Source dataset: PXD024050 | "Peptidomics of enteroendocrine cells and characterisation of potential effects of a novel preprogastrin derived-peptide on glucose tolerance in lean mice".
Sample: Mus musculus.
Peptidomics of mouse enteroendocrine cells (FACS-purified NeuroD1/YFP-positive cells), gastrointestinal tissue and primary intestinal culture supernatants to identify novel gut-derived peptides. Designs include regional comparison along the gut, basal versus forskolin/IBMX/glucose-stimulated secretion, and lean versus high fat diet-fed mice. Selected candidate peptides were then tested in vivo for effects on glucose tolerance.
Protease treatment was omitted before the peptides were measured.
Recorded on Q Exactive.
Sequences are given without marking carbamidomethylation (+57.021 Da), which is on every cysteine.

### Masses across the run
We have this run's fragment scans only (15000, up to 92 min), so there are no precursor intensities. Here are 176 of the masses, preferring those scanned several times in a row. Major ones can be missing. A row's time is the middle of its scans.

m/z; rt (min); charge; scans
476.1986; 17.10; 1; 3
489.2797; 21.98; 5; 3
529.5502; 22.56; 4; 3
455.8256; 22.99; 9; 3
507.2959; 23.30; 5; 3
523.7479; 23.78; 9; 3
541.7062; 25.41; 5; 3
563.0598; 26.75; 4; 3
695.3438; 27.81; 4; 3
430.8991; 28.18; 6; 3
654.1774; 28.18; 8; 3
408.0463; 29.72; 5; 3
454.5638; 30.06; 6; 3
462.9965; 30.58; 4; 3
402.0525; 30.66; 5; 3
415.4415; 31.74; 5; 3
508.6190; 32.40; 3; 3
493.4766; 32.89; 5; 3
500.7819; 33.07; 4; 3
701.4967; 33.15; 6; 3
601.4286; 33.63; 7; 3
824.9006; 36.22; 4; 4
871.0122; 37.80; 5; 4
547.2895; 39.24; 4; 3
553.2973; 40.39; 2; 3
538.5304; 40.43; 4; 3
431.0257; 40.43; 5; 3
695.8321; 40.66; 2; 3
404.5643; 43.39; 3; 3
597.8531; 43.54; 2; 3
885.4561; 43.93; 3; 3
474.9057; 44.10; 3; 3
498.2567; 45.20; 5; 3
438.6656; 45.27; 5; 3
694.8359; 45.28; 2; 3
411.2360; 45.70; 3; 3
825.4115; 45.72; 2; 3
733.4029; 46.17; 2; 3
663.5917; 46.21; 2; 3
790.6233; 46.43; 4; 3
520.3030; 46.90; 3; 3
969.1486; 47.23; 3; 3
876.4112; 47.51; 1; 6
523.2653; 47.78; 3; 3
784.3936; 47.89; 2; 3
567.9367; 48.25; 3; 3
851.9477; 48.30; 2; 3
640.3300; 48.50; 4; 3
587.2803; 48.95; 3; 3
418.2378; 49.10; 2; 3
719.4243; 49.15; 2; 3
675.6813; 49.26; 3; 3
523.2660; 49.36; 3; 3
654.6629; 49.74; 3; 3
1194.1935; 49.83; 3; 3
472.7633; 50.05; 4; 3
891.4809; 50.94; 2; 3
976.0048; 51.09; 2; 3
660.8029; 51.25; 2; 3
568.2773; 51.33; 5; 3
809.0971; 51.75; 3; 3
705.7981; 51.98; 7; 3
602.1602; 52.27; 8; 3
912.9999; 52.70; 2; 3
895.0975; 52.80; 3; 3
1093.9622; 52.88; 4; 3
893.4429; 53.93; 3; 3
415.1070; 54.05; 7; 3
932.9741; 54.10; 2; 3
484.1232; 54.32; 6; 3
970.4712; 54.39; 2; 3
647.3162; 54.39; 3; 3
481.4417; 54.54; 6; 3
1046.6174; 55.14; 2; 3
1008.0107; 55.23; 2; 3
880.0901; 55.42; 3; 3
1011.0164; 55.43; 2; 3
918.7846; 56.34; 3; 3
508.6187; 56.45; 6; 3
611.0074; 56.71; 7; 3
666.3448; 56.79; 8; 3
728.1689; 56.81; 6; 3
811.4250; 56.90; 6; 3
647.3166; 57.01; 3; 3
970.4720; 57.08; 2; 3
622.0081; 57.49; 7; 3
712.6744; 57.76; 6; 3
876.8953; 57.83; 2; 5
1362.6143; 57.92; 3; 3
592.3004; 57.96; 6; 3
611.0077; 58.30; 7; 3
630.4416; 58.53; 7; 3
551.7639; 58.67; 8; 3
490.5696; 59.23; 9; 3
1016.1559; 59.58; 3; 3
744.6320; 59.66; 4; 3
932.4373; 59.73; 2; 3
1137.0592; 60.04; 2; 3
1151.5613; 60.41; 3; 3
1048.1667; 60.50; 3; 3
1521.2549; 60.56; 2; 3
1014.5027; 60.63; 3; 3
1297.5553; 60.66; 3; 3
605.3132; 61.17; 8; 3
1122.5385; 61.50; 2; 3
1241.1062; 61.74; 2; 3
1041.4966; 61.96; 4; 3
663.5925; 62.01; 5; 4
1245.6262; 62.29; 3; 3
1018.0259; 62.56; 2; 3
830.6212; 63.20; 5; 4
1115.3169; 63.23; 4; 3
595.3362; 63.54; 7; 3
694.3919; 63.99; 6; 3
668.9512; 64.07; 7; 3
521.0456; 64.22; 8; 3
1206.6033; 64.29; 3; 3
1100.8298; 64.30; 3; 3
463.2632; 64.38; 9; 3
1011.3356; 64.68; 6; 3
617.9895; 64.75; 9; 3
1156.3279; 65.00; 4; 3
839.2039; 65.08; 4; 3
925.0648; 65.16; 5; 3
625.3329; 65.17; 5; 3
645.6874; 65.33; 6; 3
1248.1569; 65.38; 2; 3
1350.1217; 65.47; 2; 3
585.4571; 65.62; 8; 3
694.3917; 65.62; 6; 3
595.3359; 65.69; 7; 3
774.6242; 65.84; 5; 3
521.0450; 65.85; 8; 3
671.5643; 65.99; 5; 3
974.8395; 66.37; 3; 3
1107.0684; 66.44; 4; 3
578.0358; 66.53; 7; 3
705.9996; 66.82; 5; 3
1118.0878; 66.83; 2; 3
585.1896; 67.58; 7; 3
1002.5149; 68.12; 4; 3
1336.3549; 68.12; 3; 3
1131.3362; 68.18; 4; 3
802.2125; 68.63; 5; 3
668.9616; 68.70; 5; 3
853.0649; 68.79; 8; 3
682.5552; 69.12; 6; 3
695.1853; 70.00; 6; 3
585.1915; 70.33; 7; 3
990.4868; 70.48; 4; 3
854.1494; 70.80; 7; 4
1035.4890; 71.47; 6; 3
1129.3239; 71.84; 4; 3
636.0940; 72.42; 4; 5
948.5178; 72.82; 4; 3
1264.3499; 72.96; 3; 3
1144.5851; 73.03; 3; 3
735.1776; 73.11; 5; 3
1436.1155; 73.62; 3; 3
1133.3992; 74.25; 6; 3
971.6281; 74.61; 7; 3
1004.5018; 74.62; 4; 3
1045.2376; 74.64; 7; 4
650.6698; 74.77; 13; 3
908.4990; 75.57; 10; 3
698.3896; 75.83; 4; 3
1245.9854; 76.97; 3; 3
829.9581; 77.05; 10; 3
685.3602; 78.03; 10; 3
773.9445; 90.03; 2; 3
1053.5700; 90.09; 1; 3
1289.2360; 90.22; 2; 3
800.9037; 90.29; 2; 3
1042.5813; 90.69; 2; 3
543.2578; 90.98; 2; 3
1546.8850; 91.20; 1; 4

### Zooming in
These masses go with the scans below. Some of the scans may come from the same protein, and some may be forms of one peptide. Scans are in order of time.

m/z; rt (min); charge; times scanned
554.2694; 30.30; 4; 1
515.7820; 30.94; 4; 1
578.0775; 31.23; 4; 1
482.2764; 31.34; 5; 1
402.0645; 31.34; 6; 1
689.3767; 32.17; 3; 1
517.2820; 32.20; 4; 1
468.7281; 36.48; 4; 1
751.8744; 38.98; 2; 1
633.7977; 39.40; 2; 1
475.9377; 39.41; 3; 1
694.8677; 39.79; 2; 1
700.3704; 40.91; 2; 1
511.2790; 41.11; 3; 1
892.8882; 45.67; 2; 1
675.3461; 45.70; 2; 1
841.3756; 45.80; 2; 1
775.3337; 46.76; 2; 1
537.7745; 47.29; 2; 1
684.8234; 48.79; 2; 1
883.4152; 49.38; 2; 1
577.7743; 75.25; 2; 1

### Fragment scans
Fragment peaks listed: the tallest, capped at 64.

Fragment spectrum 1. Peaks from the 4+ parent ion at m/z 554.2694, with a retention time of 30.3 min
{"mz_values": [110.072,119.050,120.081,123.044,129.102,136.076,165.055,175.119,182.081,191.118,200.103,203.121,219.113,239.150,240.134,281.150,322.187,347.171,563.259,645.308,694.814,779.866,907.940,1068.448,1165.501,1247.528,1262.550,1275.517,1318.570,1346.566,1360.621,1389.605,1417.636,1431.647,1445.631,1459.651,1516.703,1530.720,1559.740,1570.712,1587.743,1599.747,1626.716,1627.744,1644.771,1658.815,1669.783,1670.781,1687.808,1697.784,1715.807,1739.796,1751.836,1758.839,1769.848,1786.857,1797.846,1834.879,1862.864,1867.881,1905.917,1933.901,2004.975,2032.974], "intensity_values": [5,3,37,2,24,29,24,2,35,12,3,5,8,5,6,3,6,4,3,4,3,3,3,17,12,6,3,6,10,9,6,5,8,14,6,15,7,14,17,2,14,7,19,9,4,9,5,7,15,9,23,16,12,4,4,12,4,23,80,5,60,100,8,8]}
Assigned peaks:
182.081: y1
281.150: y2
1626.716: y14
1739.796: y15
1867.881: y16
219.113: b2
347.171: b3
1862.864: b16
1933.901: b17
645.308: b17^3
2032.974: b18
191.118: a2
1834.879: a16
1905.917: a17
2004.975: a18
200.103: internal AQ
120.081: imm(F)
136.076: imm(Y)
Possible peptides:
#1 FAQKIGGSERCPRCSQAVY - 90%

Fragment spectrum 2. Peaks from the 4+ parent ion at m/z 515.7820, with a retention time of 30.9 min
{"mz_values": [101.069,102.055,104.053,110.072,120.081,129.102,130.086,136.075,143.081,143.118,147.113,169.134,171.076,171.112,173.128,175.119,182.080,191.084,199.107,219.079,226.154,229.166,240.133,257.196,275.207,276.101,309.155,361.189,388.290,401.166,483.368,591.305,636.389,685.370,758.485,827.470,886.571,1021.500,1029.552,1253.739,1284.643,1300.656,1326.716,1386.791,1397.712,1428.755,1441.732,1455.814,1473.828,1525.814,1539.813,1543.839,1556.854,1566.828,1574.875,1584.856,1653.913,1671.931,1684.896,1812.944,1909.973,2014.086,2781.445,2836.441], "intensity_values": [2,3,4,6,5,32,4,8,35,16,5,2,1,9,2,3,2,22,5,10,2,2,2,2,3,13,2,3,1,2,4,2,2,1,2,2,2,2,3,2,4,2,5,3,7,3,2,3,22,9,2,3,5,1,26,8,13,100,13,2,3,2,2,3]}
Assigned peaks:
147.113: y1
275.207: y2
388.290: y3
886.571: y7
636.389: y10^2
1386.791: y11
1473.828: y12
1574.875: y13
1671.931: y14
219.079: b2
276.101: b3
129.102: y1-H2O
130.086: y1-NH3
257.196: y2-H2O
483.368: y4-H2O
1455.814: y12-H2O
1556.854: y13-H2O
1653.913: y14-H2O
191.084: a2
143.118: internal GL-CO
171.112: internal GL
199.107: internal PT
401.166: internal PTSD
102.055: imm(E)
104.053: imm(M)
Possible peptides:
#1 SMGLPTSDEQKKQEILKK - 99%

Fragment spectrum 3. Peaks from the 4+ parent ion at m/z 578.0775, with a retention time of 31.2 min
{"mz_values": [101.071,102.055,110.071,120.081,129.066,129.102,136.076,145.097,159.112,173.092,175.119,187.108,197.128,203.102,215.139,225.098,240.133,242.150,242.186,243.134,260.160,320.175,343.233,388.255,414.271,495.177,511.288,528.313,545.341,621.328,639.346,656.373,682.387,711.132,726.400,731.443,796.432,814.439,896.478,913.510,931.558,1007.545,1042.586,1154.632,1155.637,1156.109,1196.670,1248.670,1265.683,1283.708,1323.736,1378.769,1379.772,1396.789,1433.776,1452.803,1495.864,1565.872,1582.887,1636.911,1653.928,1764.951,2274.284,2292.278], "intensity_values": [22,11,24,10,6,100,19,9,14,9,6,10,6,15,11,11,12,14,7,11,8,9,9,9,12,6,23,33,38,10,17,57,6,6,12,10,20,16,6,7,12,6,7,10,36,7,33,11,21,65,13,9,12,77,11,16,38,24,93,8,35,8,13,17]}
Assigned peaks:
260.160: y2
388.255: y3
731.443: y6
931.558: y8
1196.670: y10
1283.708: y11
1396.789: y12
1495.864: y13
1582.887: y14
1653.928: y15
242.186: b2
343.233: b3
414.271: b4
528.313: b5
656.373: b6
814.439: b8
913.510: b9
242.150: y2-H2O
243.134: y2-NH3
1042.586: y9-NH3
1379.772: y12-NH3
1565.872: y14-NH3
1636.911: y15-NH3
1764.951: y16-NH3
511.288: b5-NH3
639.346: b6-NH3
320.175: b6-NH3^2
796.432: b8-H2O
896.478: b9-NH3
145.097: internal TA-CO
159.112: internal SV-CO
173.092: internal TA
187.108: internal SV
197.128: internal IT-H2O
215.139: internal IT
225.098: internal SH
101.071: imm(Q)
110.071: imm(H)
Possible peptides:
#1 KITANQASVISHQSLSKQKQL - 99%

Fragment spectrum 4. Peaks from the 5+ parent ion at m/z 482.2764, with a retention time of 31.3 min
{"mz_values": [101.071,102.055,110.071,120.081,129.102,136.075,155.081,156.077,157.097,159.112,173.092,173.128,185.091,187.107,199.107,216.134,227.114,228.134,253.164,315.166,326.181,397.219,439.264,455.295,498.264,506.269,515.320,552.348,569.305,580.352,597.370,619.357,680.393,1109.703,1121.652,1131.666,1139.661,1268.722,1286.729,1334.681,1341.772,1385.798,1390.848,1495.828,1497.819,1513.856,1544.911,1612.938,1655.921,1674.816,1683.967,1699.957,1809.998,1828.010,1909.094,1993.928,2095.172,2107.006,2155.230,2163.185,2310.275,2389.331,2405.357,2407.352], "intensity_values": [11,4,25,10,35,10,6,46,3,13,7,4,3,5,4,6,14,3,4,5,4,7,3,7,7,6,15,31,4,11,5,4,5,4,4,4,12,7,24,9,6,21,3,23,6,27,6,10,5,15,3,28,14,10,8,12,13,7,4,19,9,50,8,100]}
Assigned peaks:
156.077: y1
227.114: y2
326.181: y3
397.219: y4
498.264: y5
569.305: y6
1139.661: y11
1286.729: y12
1385.798: y13
1513.856: y14
1612.938: y15
1699.957: y16
1828.010: y17
2095.172: y20
185.091: b2
157.097: b3^2
1809.998: y17-H2O
2407.352: precursor
155.081: internal GP
159.112: internal SV-CO
173.092: internal TA
187.107: internal SV
216.134: internal SK
228.134: internal VQ
315.166: internal QSV
101.071: imm(Q)
110.071: imm(H)
120.081: imm(F)
Possible peptides:
#1 PSKGPLQSVQVFGRKKTATAVAH - 99%

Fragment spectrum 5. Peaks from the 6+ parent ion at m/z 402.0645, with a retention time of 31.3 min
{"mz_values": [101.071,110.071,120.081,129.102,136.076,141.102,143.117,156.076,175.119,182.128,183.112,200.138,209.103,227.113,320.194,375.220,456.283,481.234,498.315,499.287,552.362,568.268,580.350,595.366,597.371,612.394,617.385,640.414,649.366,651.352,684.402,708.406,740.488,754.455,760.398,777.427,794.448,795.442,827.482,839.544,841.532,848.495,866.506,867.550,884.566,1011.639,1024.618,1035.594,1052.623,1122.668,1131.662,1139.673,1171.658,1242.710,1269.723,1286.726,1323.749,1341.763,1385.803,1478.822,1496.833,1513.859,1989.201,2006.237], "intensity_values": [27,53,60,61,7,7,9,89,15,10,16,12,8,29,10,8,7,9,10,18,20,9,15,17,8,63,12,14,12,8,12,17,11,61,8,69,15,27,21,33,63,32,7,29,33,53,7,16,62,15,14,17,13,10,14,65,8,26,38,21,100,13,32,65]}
Same neutral mass as scan 4, in a different charge state and at about the same time. Recurring here: that scan's y1, y2, y11, y12, y13 and y14.
Assigned peaks:
156.076: y1
227.113: y2
1139.673: y11
1286.726: y12
1385.803: y13
1513.859: y14
580.350: b6
708.406: b7
795.442: b8
209.103: y2-H2O
1269.723: y12-NH3
684.402: y13-H2O^2
1496.833: y14-NH3
777.427: b8-H2O
101.071: imm(Q)
110.071: imm(H)
120.081: imm(F)
Possible peptides:
#1 PSKGPLQSVQVFGRKKTATAVAH - 90%

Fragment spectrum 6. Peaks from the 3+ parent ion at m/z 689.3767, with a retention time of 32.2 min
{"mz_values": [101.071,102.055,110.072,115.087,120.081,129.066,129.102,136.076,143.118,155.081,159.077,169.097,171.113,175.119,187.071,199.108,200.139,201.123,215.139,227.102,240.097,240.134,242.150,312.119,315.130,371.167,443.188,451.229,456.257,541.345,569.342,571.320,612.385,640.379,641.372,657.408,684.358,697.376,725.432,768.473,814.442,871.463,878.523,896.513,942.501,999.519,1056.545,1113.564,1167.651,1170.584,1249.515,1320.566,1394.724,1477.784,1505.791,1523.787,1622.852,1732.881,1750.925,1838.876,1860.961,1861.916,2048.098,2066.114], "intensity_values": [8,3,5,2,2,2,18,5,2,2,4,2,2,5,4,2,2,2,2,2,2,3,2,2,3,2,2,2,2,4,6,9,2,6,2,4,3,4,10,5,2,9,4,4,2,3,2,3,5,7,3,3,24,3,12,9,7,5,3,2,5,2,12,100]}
Assigned peaks:
175.119: y1
571.320: y5
814.442: y8
871.463: y9
942.501: y10
999.519: y11
1056.545: y12
1113.564: y13
1170.584: y14
456.257: b4
569.342: b5
640.379: b6
768.473: b7
878.523: b8-H2O
1477.784: b17-H2O
541.345: a5
612.385: a6
2066.114: precursor
101.071: imm(Q)
102.055: imm(E)
Possible peptides:
#1 RGEIIAKQGGGGAGGSVPGIER - 99%

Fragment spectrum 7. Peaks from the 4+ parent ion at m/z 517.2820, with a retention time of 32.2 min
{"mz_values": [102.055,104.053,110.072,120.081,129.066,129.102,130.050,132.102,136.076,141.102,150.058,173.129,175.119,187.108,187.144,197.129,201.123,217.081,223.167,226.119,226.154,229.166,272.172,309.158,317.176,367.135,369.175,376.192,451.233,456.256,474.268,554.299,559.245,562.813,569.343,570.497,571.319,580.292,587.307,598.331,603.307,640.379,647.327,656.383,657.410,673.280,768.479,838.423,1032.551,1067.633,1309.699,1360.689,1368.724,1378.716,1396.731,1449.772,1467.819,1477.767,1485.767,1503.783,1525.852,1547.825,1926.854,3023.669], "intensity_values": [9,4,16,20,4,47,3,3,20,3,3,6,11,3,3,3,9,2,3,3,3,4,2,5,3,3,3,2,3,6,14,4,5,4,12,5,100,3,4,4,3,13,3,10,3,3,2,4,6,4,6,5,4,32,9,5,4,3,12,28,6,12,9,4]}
Same neutral mass as scan 6, in a different charge state and at about the same time. Recurring here: scan 6's b4, b5, b6, b7, y1 and y5.
Assigned peaks:
175.119: y1
474.268: y4
571.319: y5
456.256: b4
569.343: b5
640.379: b6
768.479: b7
562.813: b12^2
598.331: b13^2
1309.699: b15
1396.731: b16
554.299: y5-NH3
1378.716: b16-H2O
129.066: internal GA
187.108: internal SV
197.129: internal VP
102.055: imm(E)
Possible peptides:
#1 RGEIIAKQGGGGAGGSVPGIER - 99%

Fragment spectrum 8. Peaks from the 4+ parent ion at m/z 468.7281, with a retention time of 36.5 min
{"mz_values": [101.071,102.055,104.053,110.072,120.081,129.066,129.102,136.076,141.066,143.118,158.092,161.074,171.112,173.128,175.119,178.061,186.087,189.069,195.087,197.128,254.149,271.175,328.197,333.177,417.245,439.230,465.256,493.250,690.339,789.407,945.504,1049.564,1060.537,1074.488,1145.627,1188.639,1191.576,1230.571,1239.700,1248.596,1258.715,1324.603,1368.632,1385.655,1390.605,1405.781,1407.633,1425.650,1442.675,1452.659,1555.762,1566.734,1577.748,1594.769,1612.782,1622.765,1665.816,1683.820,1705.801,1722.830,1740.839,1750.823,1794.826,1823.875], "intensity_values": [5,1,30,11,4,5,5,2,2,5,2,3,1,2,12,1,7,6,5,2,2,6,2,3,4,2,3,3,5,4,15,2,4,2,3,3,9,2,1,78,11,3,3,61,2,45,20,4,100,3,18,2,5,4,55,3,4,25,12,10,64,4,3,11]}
Assigned peaks:
175.119: y1
417.245: y3
690.339: y6
789.407: y7
945.504: y8
1060.537: y9
1191.576: y10
1248.596: y11
1385.655: y12
1442.675: y13
1555.762: y14
1612.782: y15
1683.820: y16
1740.839: y17
189.069: b2
158.092: y1-NH3
1368.632: y12-NH3
1425.650: y13-NH3
1594.769: y15-H2O
1665.816: y16-H2O
1722.830: y17-H2O
161.074: a2
101.071: internal GA-CO
129.066: internal GA
143.118: internal GL-CO
171.112: internal GL
186.087: internal GAG
195.087: internal GH
102.055: imm(E)
104.053: imm(M)
110.072: imm(H)
Possible peptides:
#1 MGAGLGHGMDRVGSEIER - 99%

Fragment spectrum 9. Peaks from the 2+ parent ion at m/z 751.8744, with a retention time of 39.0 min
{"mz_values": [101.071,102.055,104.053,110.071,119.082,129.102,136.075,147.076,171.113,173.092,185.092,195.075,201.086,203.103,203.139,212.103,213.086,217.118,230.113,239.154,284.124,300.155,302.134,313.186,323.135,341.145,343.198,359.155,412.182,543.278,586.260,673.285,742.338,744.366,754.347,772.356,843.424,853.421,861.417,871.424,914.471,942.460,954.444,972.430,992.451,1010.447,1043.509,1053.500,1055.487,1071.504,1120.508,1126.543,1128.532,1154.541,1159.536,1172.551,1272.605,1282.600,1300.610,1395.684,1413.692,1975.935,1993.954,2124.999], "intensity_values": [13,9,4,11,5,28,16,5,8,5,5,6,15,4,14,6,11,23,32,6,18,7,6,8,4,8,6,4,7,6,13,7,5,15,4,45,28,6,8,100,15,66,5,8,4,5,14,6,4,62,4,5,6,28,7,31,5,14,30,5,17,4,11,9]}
Assigned peaks:
203.139: y2
586.260: b5
673.285: b6
772.356: b7
871.424: b8
942.460: b9
1071.504: b10
1172.551: b11
1300.610: b12
1413.692: b13
313.186: y3-H2O
543.278: y5-H2O
754.347: b7-H2O
853.421: b8-H2O
1053.500: b10-H2O
1154.541: b11-H2O
1282.600: b12-H2O
1395.684: b13-H2O
744.366: a7
843.424: a8
914.471: a9
1043.509: a10
171.113: internal VA
173.092: internal AE-CO
201.086: internal AE
212.103: internal TQ-H2O
230.113: internal TQ
284.124: internal DSV-H2O
300.155: internal VAE
302.134: internal DSV
341.145: internal ETQ-H2O
343.198: internal TQL
359.155: internal ETQ
101.071: imm(Q)
102.055: imm(E)
Possible peptides:
#1 ANREDSVVAETQLA - 99%

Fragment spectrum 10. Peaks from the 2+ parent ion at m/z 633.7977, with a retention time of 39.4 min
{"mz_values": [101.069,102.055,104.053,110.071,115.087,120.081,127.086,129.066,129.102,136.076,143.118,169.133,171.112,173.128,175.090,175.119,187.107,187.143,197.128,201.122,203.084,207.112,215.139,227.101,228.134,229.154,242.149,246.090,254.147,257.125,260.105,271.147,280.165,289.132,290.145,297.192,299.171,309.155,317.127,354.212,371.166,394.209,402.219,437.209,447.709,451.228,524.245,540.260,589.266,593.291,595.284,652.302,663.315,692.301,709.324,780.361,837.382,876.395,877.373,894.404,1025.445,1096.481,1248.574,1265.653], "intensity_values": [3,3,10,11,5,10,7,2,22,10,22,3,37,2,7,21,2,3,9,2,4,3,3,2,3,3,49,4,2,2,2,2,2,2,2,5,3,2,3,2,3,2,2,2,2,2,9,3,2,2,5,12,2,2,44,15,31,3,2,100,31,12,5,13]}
Assigned peaks:
175.119: y1
290.145: y2
437.209: y3
524.245: y4
595.284: y5
652.302: y6
709.324: y7
780.361: y8
837.382: y9
894.404: y10
447.709: y10^2
1025.445: y11
1096.481: y12
171.112: b2
242.149: b3
692.301: y7-NH3
876.395: y10-H2O
877.373: y10-NH3
540.260: b7-H2O
143.118: a2
101.069: internal GA-CO
129.066: internal GA
175.090: internal AM-CO
203.084: internal AM
246.090: internal MGG
257.125: internal AGGA
260.105: internal AMG
317.127: internal AMGG
104.053: imm(M)
120.081: imm(F)
Possible peptides:
#1 GLAMGGAGGASFDR - 99%

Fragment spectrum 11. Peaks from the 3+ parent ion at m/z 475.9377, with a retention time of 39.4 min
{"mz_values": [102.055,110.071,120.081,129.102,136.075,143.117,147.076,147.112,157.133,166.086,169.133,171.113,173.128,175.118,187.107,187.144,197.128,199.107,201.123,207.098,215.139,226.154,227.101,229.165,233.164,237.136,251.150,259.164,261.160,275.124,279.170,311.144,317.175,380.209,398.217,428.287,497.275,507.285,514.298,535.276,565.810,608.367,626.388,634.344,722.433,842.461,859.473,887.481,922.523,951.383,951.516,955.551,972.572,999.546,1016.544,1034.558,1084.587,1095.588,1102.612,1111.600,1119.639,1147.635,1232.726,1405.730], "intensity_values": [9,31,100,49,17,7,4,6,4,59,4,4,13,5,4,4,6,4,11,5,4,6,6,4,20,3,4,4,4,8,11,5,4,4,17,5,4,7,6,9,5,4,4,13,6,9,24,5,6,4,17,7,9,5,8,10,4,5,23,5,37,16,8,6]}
Assigned peaks:
166.086: y1
279.170: y2
261.160: b2
398.217: b3
535.276: b4
634.344: b5
1034.558: b9
1147.635: b10
380.209: b3-H2O
1016.544: b9-H2O
565.810: b10-NH3^2
233.164: a2
507.285: a4
1119.639: a10
143.117: internal GI-CO
171.113: internal GI
237.136: internal HV
251.150: internal IH
275.124: internal HH
110.071: imm(H)
120.081: imm(F)
Possible peptides:
#1 FIHHVKTNGILF - 98%

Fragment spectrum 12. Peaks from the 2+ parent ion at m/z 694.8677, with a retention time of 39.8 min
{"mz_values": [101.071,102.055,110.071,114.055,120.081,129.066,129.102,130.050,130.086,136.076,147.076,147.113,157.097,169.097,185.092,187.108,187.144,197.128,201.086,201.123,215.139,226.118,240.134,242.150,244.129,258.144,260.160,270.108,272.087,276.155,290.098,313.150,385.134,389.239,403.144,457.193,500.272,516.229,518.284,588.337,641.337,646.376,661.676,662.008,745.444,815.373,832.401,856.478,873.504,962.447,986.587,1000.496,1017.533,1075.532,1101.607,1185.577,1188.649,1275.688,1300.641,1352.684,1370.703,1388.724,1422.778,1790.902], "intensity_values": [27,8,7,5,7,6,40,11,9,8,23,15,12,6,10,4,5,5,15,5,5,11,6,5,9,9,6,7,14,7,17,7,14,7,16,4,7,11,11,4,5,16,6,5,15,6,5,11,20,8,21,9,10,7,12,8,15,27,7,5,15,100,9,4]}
Assigned peaks:
147.113: y1
276.155: y2
389.239: y3
518.284: y4
646.376: y5
745.444: y6
873.504: y7
986.587: y8
1101.607: y9
1188.649: y10
1275.688: y11
114.055: b1
201.086: b2
403.144: b4
516.229: b5
1000.496: b9
129.102: y1-H2O
130.086: y1-NH3
258.144: y2-H2O
500.272: y4-H2O
856.478: y7-NH3
270.108: b3-H2O
385.134: b4-H2O
1388.724: precursor
272.087: internal SSD-H2O
290.098: internal SSD
101.071: imm(Q)
102.055: imm(E)
Possible peptides:
#1 (ac)-ASSDIQVKELEK - 99%

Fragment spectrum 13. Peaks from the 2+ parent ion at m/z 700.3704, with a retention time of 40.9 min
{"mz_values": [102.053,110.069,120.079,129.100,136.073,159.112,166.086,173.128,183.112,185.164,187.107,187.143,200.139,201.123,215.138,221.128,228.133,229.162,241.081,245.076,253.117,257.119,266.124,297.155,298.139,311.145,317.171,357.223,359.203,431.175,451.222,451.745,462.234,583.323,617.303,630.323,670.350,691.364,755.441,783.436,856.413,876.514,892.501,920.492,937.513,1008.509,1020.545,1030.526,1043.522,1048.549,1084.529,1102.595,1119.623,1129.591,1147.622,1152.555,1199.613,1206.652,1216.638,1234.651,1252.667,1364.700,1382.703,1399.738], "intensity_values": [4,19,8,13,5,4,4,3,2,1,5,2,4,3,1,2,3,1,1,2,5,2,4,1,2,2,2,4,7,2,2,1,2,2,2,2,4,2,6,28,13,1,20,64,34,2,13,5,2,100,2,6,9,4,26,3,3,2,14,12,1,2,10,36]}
Assigned peaks:
166.086: y1
253.117: y2
617.303: y5
1043.522: y9
1199.613: y10
201.123: b2
357.223: b3
583.323: b5
670.350: b6
783.436: b7
920.492: b8
1048.549: b9
1147.622: b10
1234.651: b11
462.234: y4-H2O
183.112: b2-H2O
451.745: b8-H2O^2
1216.638: b11-H2O
173.128: a2
755.441: a7
892.501: a8
1119.623: a10
1206.652: a11
691.364: precursor-H2O^2
1399.738: precursor
159.112: internal VS-CO
187.107: internal VS
200.139: internal QV-CO
228.133: internal QV
266.124: internal HQ
102.053: imm(E)
110.069: imm(H)
120.079: imm(F)
Possible peptides:
#1 SLRPESLHQVSF - 99%

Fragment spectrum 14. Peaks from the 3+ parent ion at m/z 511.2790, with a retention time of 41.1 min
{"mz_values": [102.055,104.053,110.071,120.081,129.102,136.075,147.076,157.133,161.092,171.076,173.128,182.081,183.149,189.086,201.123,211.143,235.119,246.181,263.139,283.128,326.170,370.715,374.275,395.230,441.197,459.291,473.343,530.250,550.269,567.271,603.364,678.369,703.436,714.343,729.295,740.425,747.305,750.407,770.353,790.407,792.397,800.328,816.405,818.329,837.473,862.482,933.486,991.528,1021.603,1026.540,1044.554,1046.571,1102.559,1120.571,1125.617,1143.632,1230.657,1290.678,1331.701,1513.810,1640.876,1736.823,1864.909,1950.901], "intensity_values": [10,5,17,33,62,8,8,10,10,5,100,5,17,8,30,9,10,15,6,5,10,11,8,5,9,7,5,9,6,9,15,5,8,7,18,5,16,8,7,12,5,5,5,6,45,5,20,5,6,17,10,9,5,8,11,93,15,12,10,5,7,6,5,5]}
Assigned peaks:
246.181: y2
374.275: y3
473.343: y4
703.436: y6
933.486: y8
1046.571: y9
1143.632: y10
1230.657: y11
1331.701: y12
201.123: b2
1125.617: y10-H2O
173.128: a2
326.170: internal PLD
441.197: internal PLDD
102.055: imm(E)
Possible peptides:
#1 SLTSPLDDTEVKKV - 99%

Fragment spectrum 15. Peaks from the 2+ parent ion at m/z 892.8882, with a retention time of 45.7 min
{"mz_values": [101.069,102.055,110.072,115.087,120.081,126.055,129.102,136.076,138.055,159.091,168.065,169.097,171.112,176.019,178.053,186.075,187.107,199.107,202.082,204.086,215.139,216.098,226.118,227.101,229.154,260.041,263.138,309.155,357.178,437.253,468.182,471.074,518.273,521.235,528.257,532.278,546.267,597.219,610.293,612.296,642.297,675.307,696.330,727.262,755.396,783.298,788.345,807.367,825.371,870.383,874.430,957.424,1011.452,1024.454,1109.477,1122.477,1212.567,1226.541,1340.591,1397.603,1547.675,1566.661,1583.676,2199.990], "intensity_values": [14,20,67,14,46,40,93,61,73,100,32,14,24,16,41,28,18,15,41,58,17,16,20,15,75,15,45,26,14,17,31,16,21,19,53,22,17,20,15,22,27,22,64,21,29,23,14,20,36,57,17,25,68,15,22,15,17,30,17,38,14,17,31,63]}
Assigned peaks:
229.154: y2
437.253: y4
696.330: y7
825.371: y8
1011.452: y9
1226.541: y11
1340.591: y12
1397.603: y13
1583.676: y14
202.082: b2
807.367: y8-H2O
1122.477: y10-NH3
1566.661: y14-NH3
102.055: imm(E)
110.072: imm(H)
159.091: imm(W)
Possible peptides:
#1 SNWGNSQWEGSDAHPI - 99%

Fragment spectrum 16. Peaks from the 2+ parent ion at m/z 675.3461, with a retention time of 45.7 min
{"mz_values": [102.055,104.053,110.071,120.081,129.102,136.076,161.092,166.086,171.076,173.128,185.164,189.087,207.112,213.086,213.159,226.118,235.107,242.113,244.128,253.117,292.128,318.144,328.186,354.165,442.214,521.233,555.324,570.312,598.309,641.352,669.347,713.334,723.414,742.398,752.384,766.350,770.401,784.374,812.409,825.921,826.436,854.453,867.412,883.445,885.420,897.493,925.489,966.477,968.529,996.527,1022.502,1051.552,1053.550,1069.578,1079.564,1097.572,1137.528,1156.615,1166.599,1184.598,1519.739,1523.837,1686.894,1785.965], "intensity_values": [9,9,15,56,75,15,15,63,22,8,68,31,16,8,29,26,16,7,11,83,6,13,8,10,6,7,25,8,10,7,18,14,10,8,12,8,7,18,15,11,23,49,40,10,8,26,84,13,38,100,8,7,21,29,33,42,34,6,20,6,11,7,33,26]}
Assigned peaks:
166.086: y1
253.117: y2
354.165: y3
1022.502: y10
1137.528: y11
213.159: b2
328.186: b3
555.324: b5
723.414: b7
854.453: b8
925.489: b9
996.527: b10
1097.572: b11
1184.598: b12
235.107: y2-H2O
1079.564: b11-H2O
1166.599: b12-H2O
185.164: a2
897.493: a9
968.529: a10
1069.578: a11
1156.615: a12
161.092: internal TS-CO
171.076: internal TS-H2O
189.087: internal TS
226.118: internal AAT-H2O
244.128: internal AAT
442.214: internal PAMAA
104.053: imm(M)
120.081: imm(F)
Possible peptides:
#1 IVDARPAMAATSF - 99%

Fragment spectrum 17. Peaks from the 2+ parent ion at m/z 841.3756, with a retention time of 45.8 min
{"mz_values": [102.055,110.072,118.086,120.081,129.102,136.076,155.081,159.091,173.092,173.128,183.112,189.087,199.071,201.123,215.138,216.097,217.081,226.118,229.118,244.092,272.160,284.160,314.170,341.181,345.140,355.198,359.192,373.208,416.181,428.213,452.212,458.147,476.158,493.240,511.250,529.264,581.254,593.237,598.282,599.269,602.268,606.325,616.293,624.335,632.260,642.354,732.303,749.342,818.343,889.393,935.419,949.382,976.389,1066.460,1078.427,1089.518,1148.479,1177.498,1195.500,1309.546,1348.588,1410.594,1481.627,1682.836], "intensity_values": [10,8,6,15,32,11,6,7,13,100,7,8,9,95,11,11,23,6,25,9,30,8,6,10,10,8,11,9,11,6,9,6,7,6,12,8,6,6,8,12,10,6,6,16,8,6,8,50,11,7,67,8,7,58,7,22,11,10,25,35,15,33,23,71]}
Assigned peaks:
118.086: y1
593.237: y6
749.342: y7
935.419: y8
1066.460: y9
1195.500: y10
1309.546: y11
1410.594: y12
1481.627: y13
201.123: b2
272.160: b3
373.208: b4
616.293: b6
1089.518: b9
1348.588: b12
229.118: y2-H2O
1177.498: y10-H2O
183.112: b2-H2O
355.198: b4-H2O
598.282: b6-H2O
599.269: b6-NH3
173.128: a2
155.081: internal AT-H2O
173.092: internal AT
189.087: internal SE-CO
199.071: internal SE-H2O
216.097: internal TN
217.081: internal SE
244.092: internal NE
345.140: internal TNE
102.055: imm(E)
159.091: imm(W)
Possible peptides:
#1 SLATNEMWRSGDSEV - 99%

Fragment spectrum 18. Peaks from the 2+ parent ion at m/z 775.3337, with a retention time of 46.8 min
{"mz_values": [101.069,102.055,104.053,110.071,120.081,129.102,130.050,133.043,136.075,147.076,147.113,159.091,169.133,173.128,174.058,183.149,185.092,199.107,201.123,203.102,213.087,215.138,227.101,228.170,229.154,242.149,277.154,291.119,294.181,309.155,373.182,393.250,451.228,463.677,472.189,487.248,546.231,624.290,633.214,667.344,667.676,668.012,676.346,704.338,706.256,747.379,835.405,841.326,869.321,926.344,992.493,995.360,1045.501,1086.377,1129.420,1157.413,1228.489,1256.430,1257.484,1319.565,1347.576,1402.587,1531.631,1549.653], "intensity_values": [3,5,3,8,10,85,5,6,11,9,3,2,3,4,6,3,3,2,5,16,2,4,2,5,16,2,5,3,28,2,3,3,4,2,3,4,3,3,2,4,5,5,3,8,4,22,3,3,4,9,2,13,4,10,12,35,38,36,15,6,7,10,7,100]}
Assigned peaks:
294.181: y2
393.250: y3
624.290: y10^2
174.058: b1
546.231: b4
706.256: b5
869.321: b6
926.344: b7
463.677: b7^2
1086.377: b8
1157.413: b9
277.154: y2-NH3
841.326: a6
1129.420: a9
1549.653: precursor
373.182: internal ESR
102.055: imm(E)
104.053: imm(M)
120.081: imm(F)
133.043: imm(C(cam))
136.075: imm(Y)
Possible peptides:
#1 (ac)-MESRCYGCAVKF - 99%

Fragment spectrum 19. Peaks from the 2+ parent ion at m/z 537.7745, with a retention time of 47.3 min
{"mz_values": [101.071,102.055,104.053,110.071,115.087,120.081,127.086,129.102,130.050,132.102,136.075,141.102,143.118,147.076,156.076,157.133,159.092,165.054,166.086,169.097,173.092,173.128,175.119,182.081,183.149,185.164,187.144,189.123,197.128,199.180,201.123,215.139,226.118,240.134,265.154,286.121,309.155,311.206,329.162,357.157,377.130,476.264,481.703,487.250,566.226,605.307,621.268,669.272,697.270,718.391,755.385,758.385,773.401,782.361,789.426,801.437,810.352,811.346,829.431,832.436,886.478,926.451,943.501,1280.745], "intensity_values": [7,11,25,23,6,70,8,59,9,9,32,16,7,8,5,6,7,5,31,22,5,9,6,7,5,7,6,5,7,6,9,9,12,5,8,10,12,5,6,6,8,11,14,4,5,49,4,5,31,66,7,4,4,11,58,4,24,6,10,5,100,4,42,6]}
Assigned peaks:
132.102: y1
189.123: y2
476.264: y4
605.307: y5
718.391: y6
789.426: y7
886.478: y8
943.501: y9
286.121: b3
357.157: b4
755.385: b7
329.162: a4
226.118: internal GPA
102.055: imm(E)
104.053: imm(M)
Possible peptides:
#1 MGPAIERMGL - 99%

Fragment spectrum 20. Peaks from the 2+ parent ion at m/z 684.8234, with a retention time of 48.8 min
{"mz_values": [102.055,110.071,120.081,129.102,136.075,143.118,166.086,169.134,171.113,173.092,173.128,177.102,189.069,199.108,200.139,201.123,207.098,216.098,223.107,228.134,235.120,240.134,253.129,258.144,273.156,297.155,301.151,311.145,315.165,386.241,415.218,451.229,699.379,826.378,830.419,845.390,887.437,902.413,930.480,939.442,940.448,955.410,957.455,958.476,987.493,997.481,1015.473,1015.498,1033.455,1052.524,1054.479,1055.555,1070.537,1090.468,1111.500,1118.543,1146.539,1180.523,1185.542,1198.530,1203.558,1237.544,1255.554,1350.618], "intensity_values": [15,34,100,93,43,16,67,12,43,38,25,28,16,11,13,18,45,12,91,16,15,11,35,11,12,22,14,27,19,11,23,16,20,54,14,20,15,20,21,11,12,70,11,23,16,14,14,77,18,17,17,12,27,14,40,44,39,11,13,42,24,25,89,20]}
Assigned peaks:
166.086: y1
223.107: y2
955.410: y9
1054.479: y10
1111.500: y11
1198.530: y12
1255.554: y13
171.113: b2
258.144: b3
315.165: b4
699.379: b7
830.419: b8
887.437: b9
958.476: b10
1015.498: b11
1146.539: b12
1203.558: b13
1180.523: y12-H2O
1237.544: y13-H2O
240.134: b3-H2O
297.155: b4-H2O
997.481: b11-H2O
1185.542: b13-H2O
143.118: a2
930.480: a10
1118.543: a12
189.069: internal MG
301.151: internal GSGV
102.055: imm(E)
120.081: imm(F)
Possible peptides:
#1 IGSGVERMGAGMGF - 99%

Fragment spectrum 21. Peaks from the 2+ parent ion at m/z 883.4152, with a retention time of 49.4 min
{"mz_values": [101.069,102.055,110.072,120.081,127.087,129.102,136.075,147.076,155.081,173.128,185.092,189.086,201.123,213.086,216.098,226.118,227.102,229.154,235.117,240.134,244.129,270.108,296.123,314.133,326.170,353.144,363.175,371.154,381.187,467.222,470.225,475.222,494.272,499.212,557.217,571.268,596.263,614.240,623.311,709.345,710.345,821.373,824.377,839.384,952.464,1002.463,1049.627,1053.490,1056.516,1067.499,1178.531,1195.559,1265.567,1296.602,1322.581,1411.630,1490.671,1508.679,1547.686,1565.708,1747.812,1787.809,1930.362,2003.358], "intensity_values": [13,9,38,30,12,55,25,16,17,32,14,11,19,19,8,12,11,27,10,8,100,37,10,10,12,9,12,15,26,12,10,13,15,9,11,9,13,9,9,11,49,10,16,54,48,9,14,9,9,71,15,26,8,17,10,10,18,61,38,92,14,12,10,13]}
Assigned peaks:
147.076: y1
244.129: y2
381.187: y3
494.272: y4
623.311: y5
710.345: y6
839.384: y7
952.464: y8
1067.499: y9
1195.559: y10
1296.602: y11
1411.630: y12
1508.679: y13
1565.708: y14
201.123: b2
470.225: b5
571.268: b6
226.118: y2-H2O
227.102: y2-NH3
363.175: y3-H2O
821.373: y7-H2O
1178.531: y10-NH3
1490.671: y13-H2O
1547.686: y14-H2O
240.134: b3-H2O
173.128: a2
127.087: internal GP-CO
155.081: internal GP
185.092: internal PD-CO
213.086: internal PD
235.117: internal HP
270.108: internal GPD
296.123: internal PDT-H2O
314.133: internal PDT
371.154: internal GPDT
467.222: internal SEIH
557.217: internal PDTQD
101.069: imm(Q)
102.055: imm(E)
110.072: imm(H)
Possible peptides:
#1 SLGPDTQDLESEIHPQ - 99%

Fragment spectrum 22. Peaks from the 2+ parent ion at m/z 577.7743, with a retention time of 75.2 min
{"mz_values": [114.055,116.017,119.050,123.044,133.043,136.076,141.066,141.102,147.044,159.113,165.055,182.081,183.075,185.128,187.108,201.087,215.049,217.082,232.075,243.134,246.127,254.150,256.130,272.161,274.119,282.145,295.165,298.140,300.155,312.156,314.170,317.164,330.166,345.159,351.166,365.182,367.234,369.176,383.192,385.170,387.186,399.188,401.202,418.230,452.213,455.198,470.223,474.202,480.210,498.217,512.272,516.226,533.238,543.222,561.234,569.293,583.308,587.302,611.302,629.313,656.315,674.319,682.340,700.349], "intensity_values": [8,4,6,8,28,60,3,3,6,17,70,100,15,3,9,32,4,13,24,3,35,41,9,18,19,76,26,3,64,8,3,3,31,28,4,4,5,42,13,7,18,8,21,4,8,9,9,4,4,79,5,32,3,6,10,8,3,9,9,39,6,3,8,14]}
Assigned peaks: -
Possible peptides: no confident match

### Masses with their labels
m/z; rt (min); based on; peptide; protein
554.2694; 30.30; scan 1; FAQKIGGSERCPRCSQAVY; Csrp1
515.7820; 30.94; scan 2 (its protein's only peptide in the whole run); SMGLPTSDEQKKQEILKK; Nudc (rests on one peptide)
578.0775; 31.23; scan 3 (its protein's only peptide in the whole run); KITANQASVISHQSLSKQKQL; Hnf4g (rests on one peptide)
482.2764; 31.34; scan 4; PSKGPLQSVQVFGRKKTATAVAH; Rps16
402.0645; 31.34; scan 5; PSKGPLQSVQVFGRKKTATAVAH; Rps16
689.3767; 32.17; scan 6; RGEIIAKQGGGGAGGSVPGIER; Hnrnpm
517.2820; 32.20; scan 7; RGEIIAKQGGGGAGGSVPGIER; Hnrnpm
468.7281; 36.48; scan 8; MGAGLGHGMDRVGSEIER; Hnrnpm
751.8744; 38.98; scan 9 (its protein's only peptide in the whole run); ANREDSVVAETQLA; Lmo7 (rests on one peptide)
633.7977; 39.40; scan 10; GLAMGGAGGASFDR; Hnrnpm
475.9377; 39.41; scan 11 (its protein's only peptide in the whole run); FIHHVKTNGILF; Serpinb6 (rests on one peptide)
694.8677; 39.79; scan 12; (ac)-ASSDIQVKELEK; Stmn1
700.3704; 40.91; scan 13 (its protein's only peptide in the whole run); SLRPESLHQVSF; Cat (rests on one peptide)
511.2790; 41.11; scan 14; SLTSPLDDTEVKKV; Vapb
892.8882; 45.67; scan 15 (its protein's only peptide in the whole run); SNWGNSQWEGSDAHPI; Itga7 (rests on one peptide)
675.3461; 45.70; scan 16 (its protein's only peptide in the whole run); IVDARPAMAATSF; Nsfl1c (rests on one peptide)
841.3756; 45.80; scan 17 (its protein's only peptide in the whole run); SLATNEMWRSGDSEV; Ssbp1 (rests on one peptide)
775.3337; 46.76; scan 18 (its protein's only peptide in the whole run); (ac)-MESRCYGCAVKF; Zfyve19 (rests on one peptide)
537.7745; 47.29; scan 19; MGPAIERMGL; Hnrnpm
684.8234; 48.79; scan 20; IGSGVERMGAGMGF; Hnrnpm
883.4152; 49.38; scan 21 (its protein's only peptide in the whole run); SLGPDTQDLESEIHPQ; Pbxip1 (rests on one peptide)
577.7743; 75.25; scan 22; unknown; -

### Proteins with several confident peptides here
- Scans 6, 7, 8, 10, 19 and 20: 5 peptides of Heterogeneous nuclear ribonucleoprotein M (Hnrnpm, Q9D0E1). These scans cover residues 381-402, 418-435, 478-491, 517-526 and 607-620 of its 729 residues.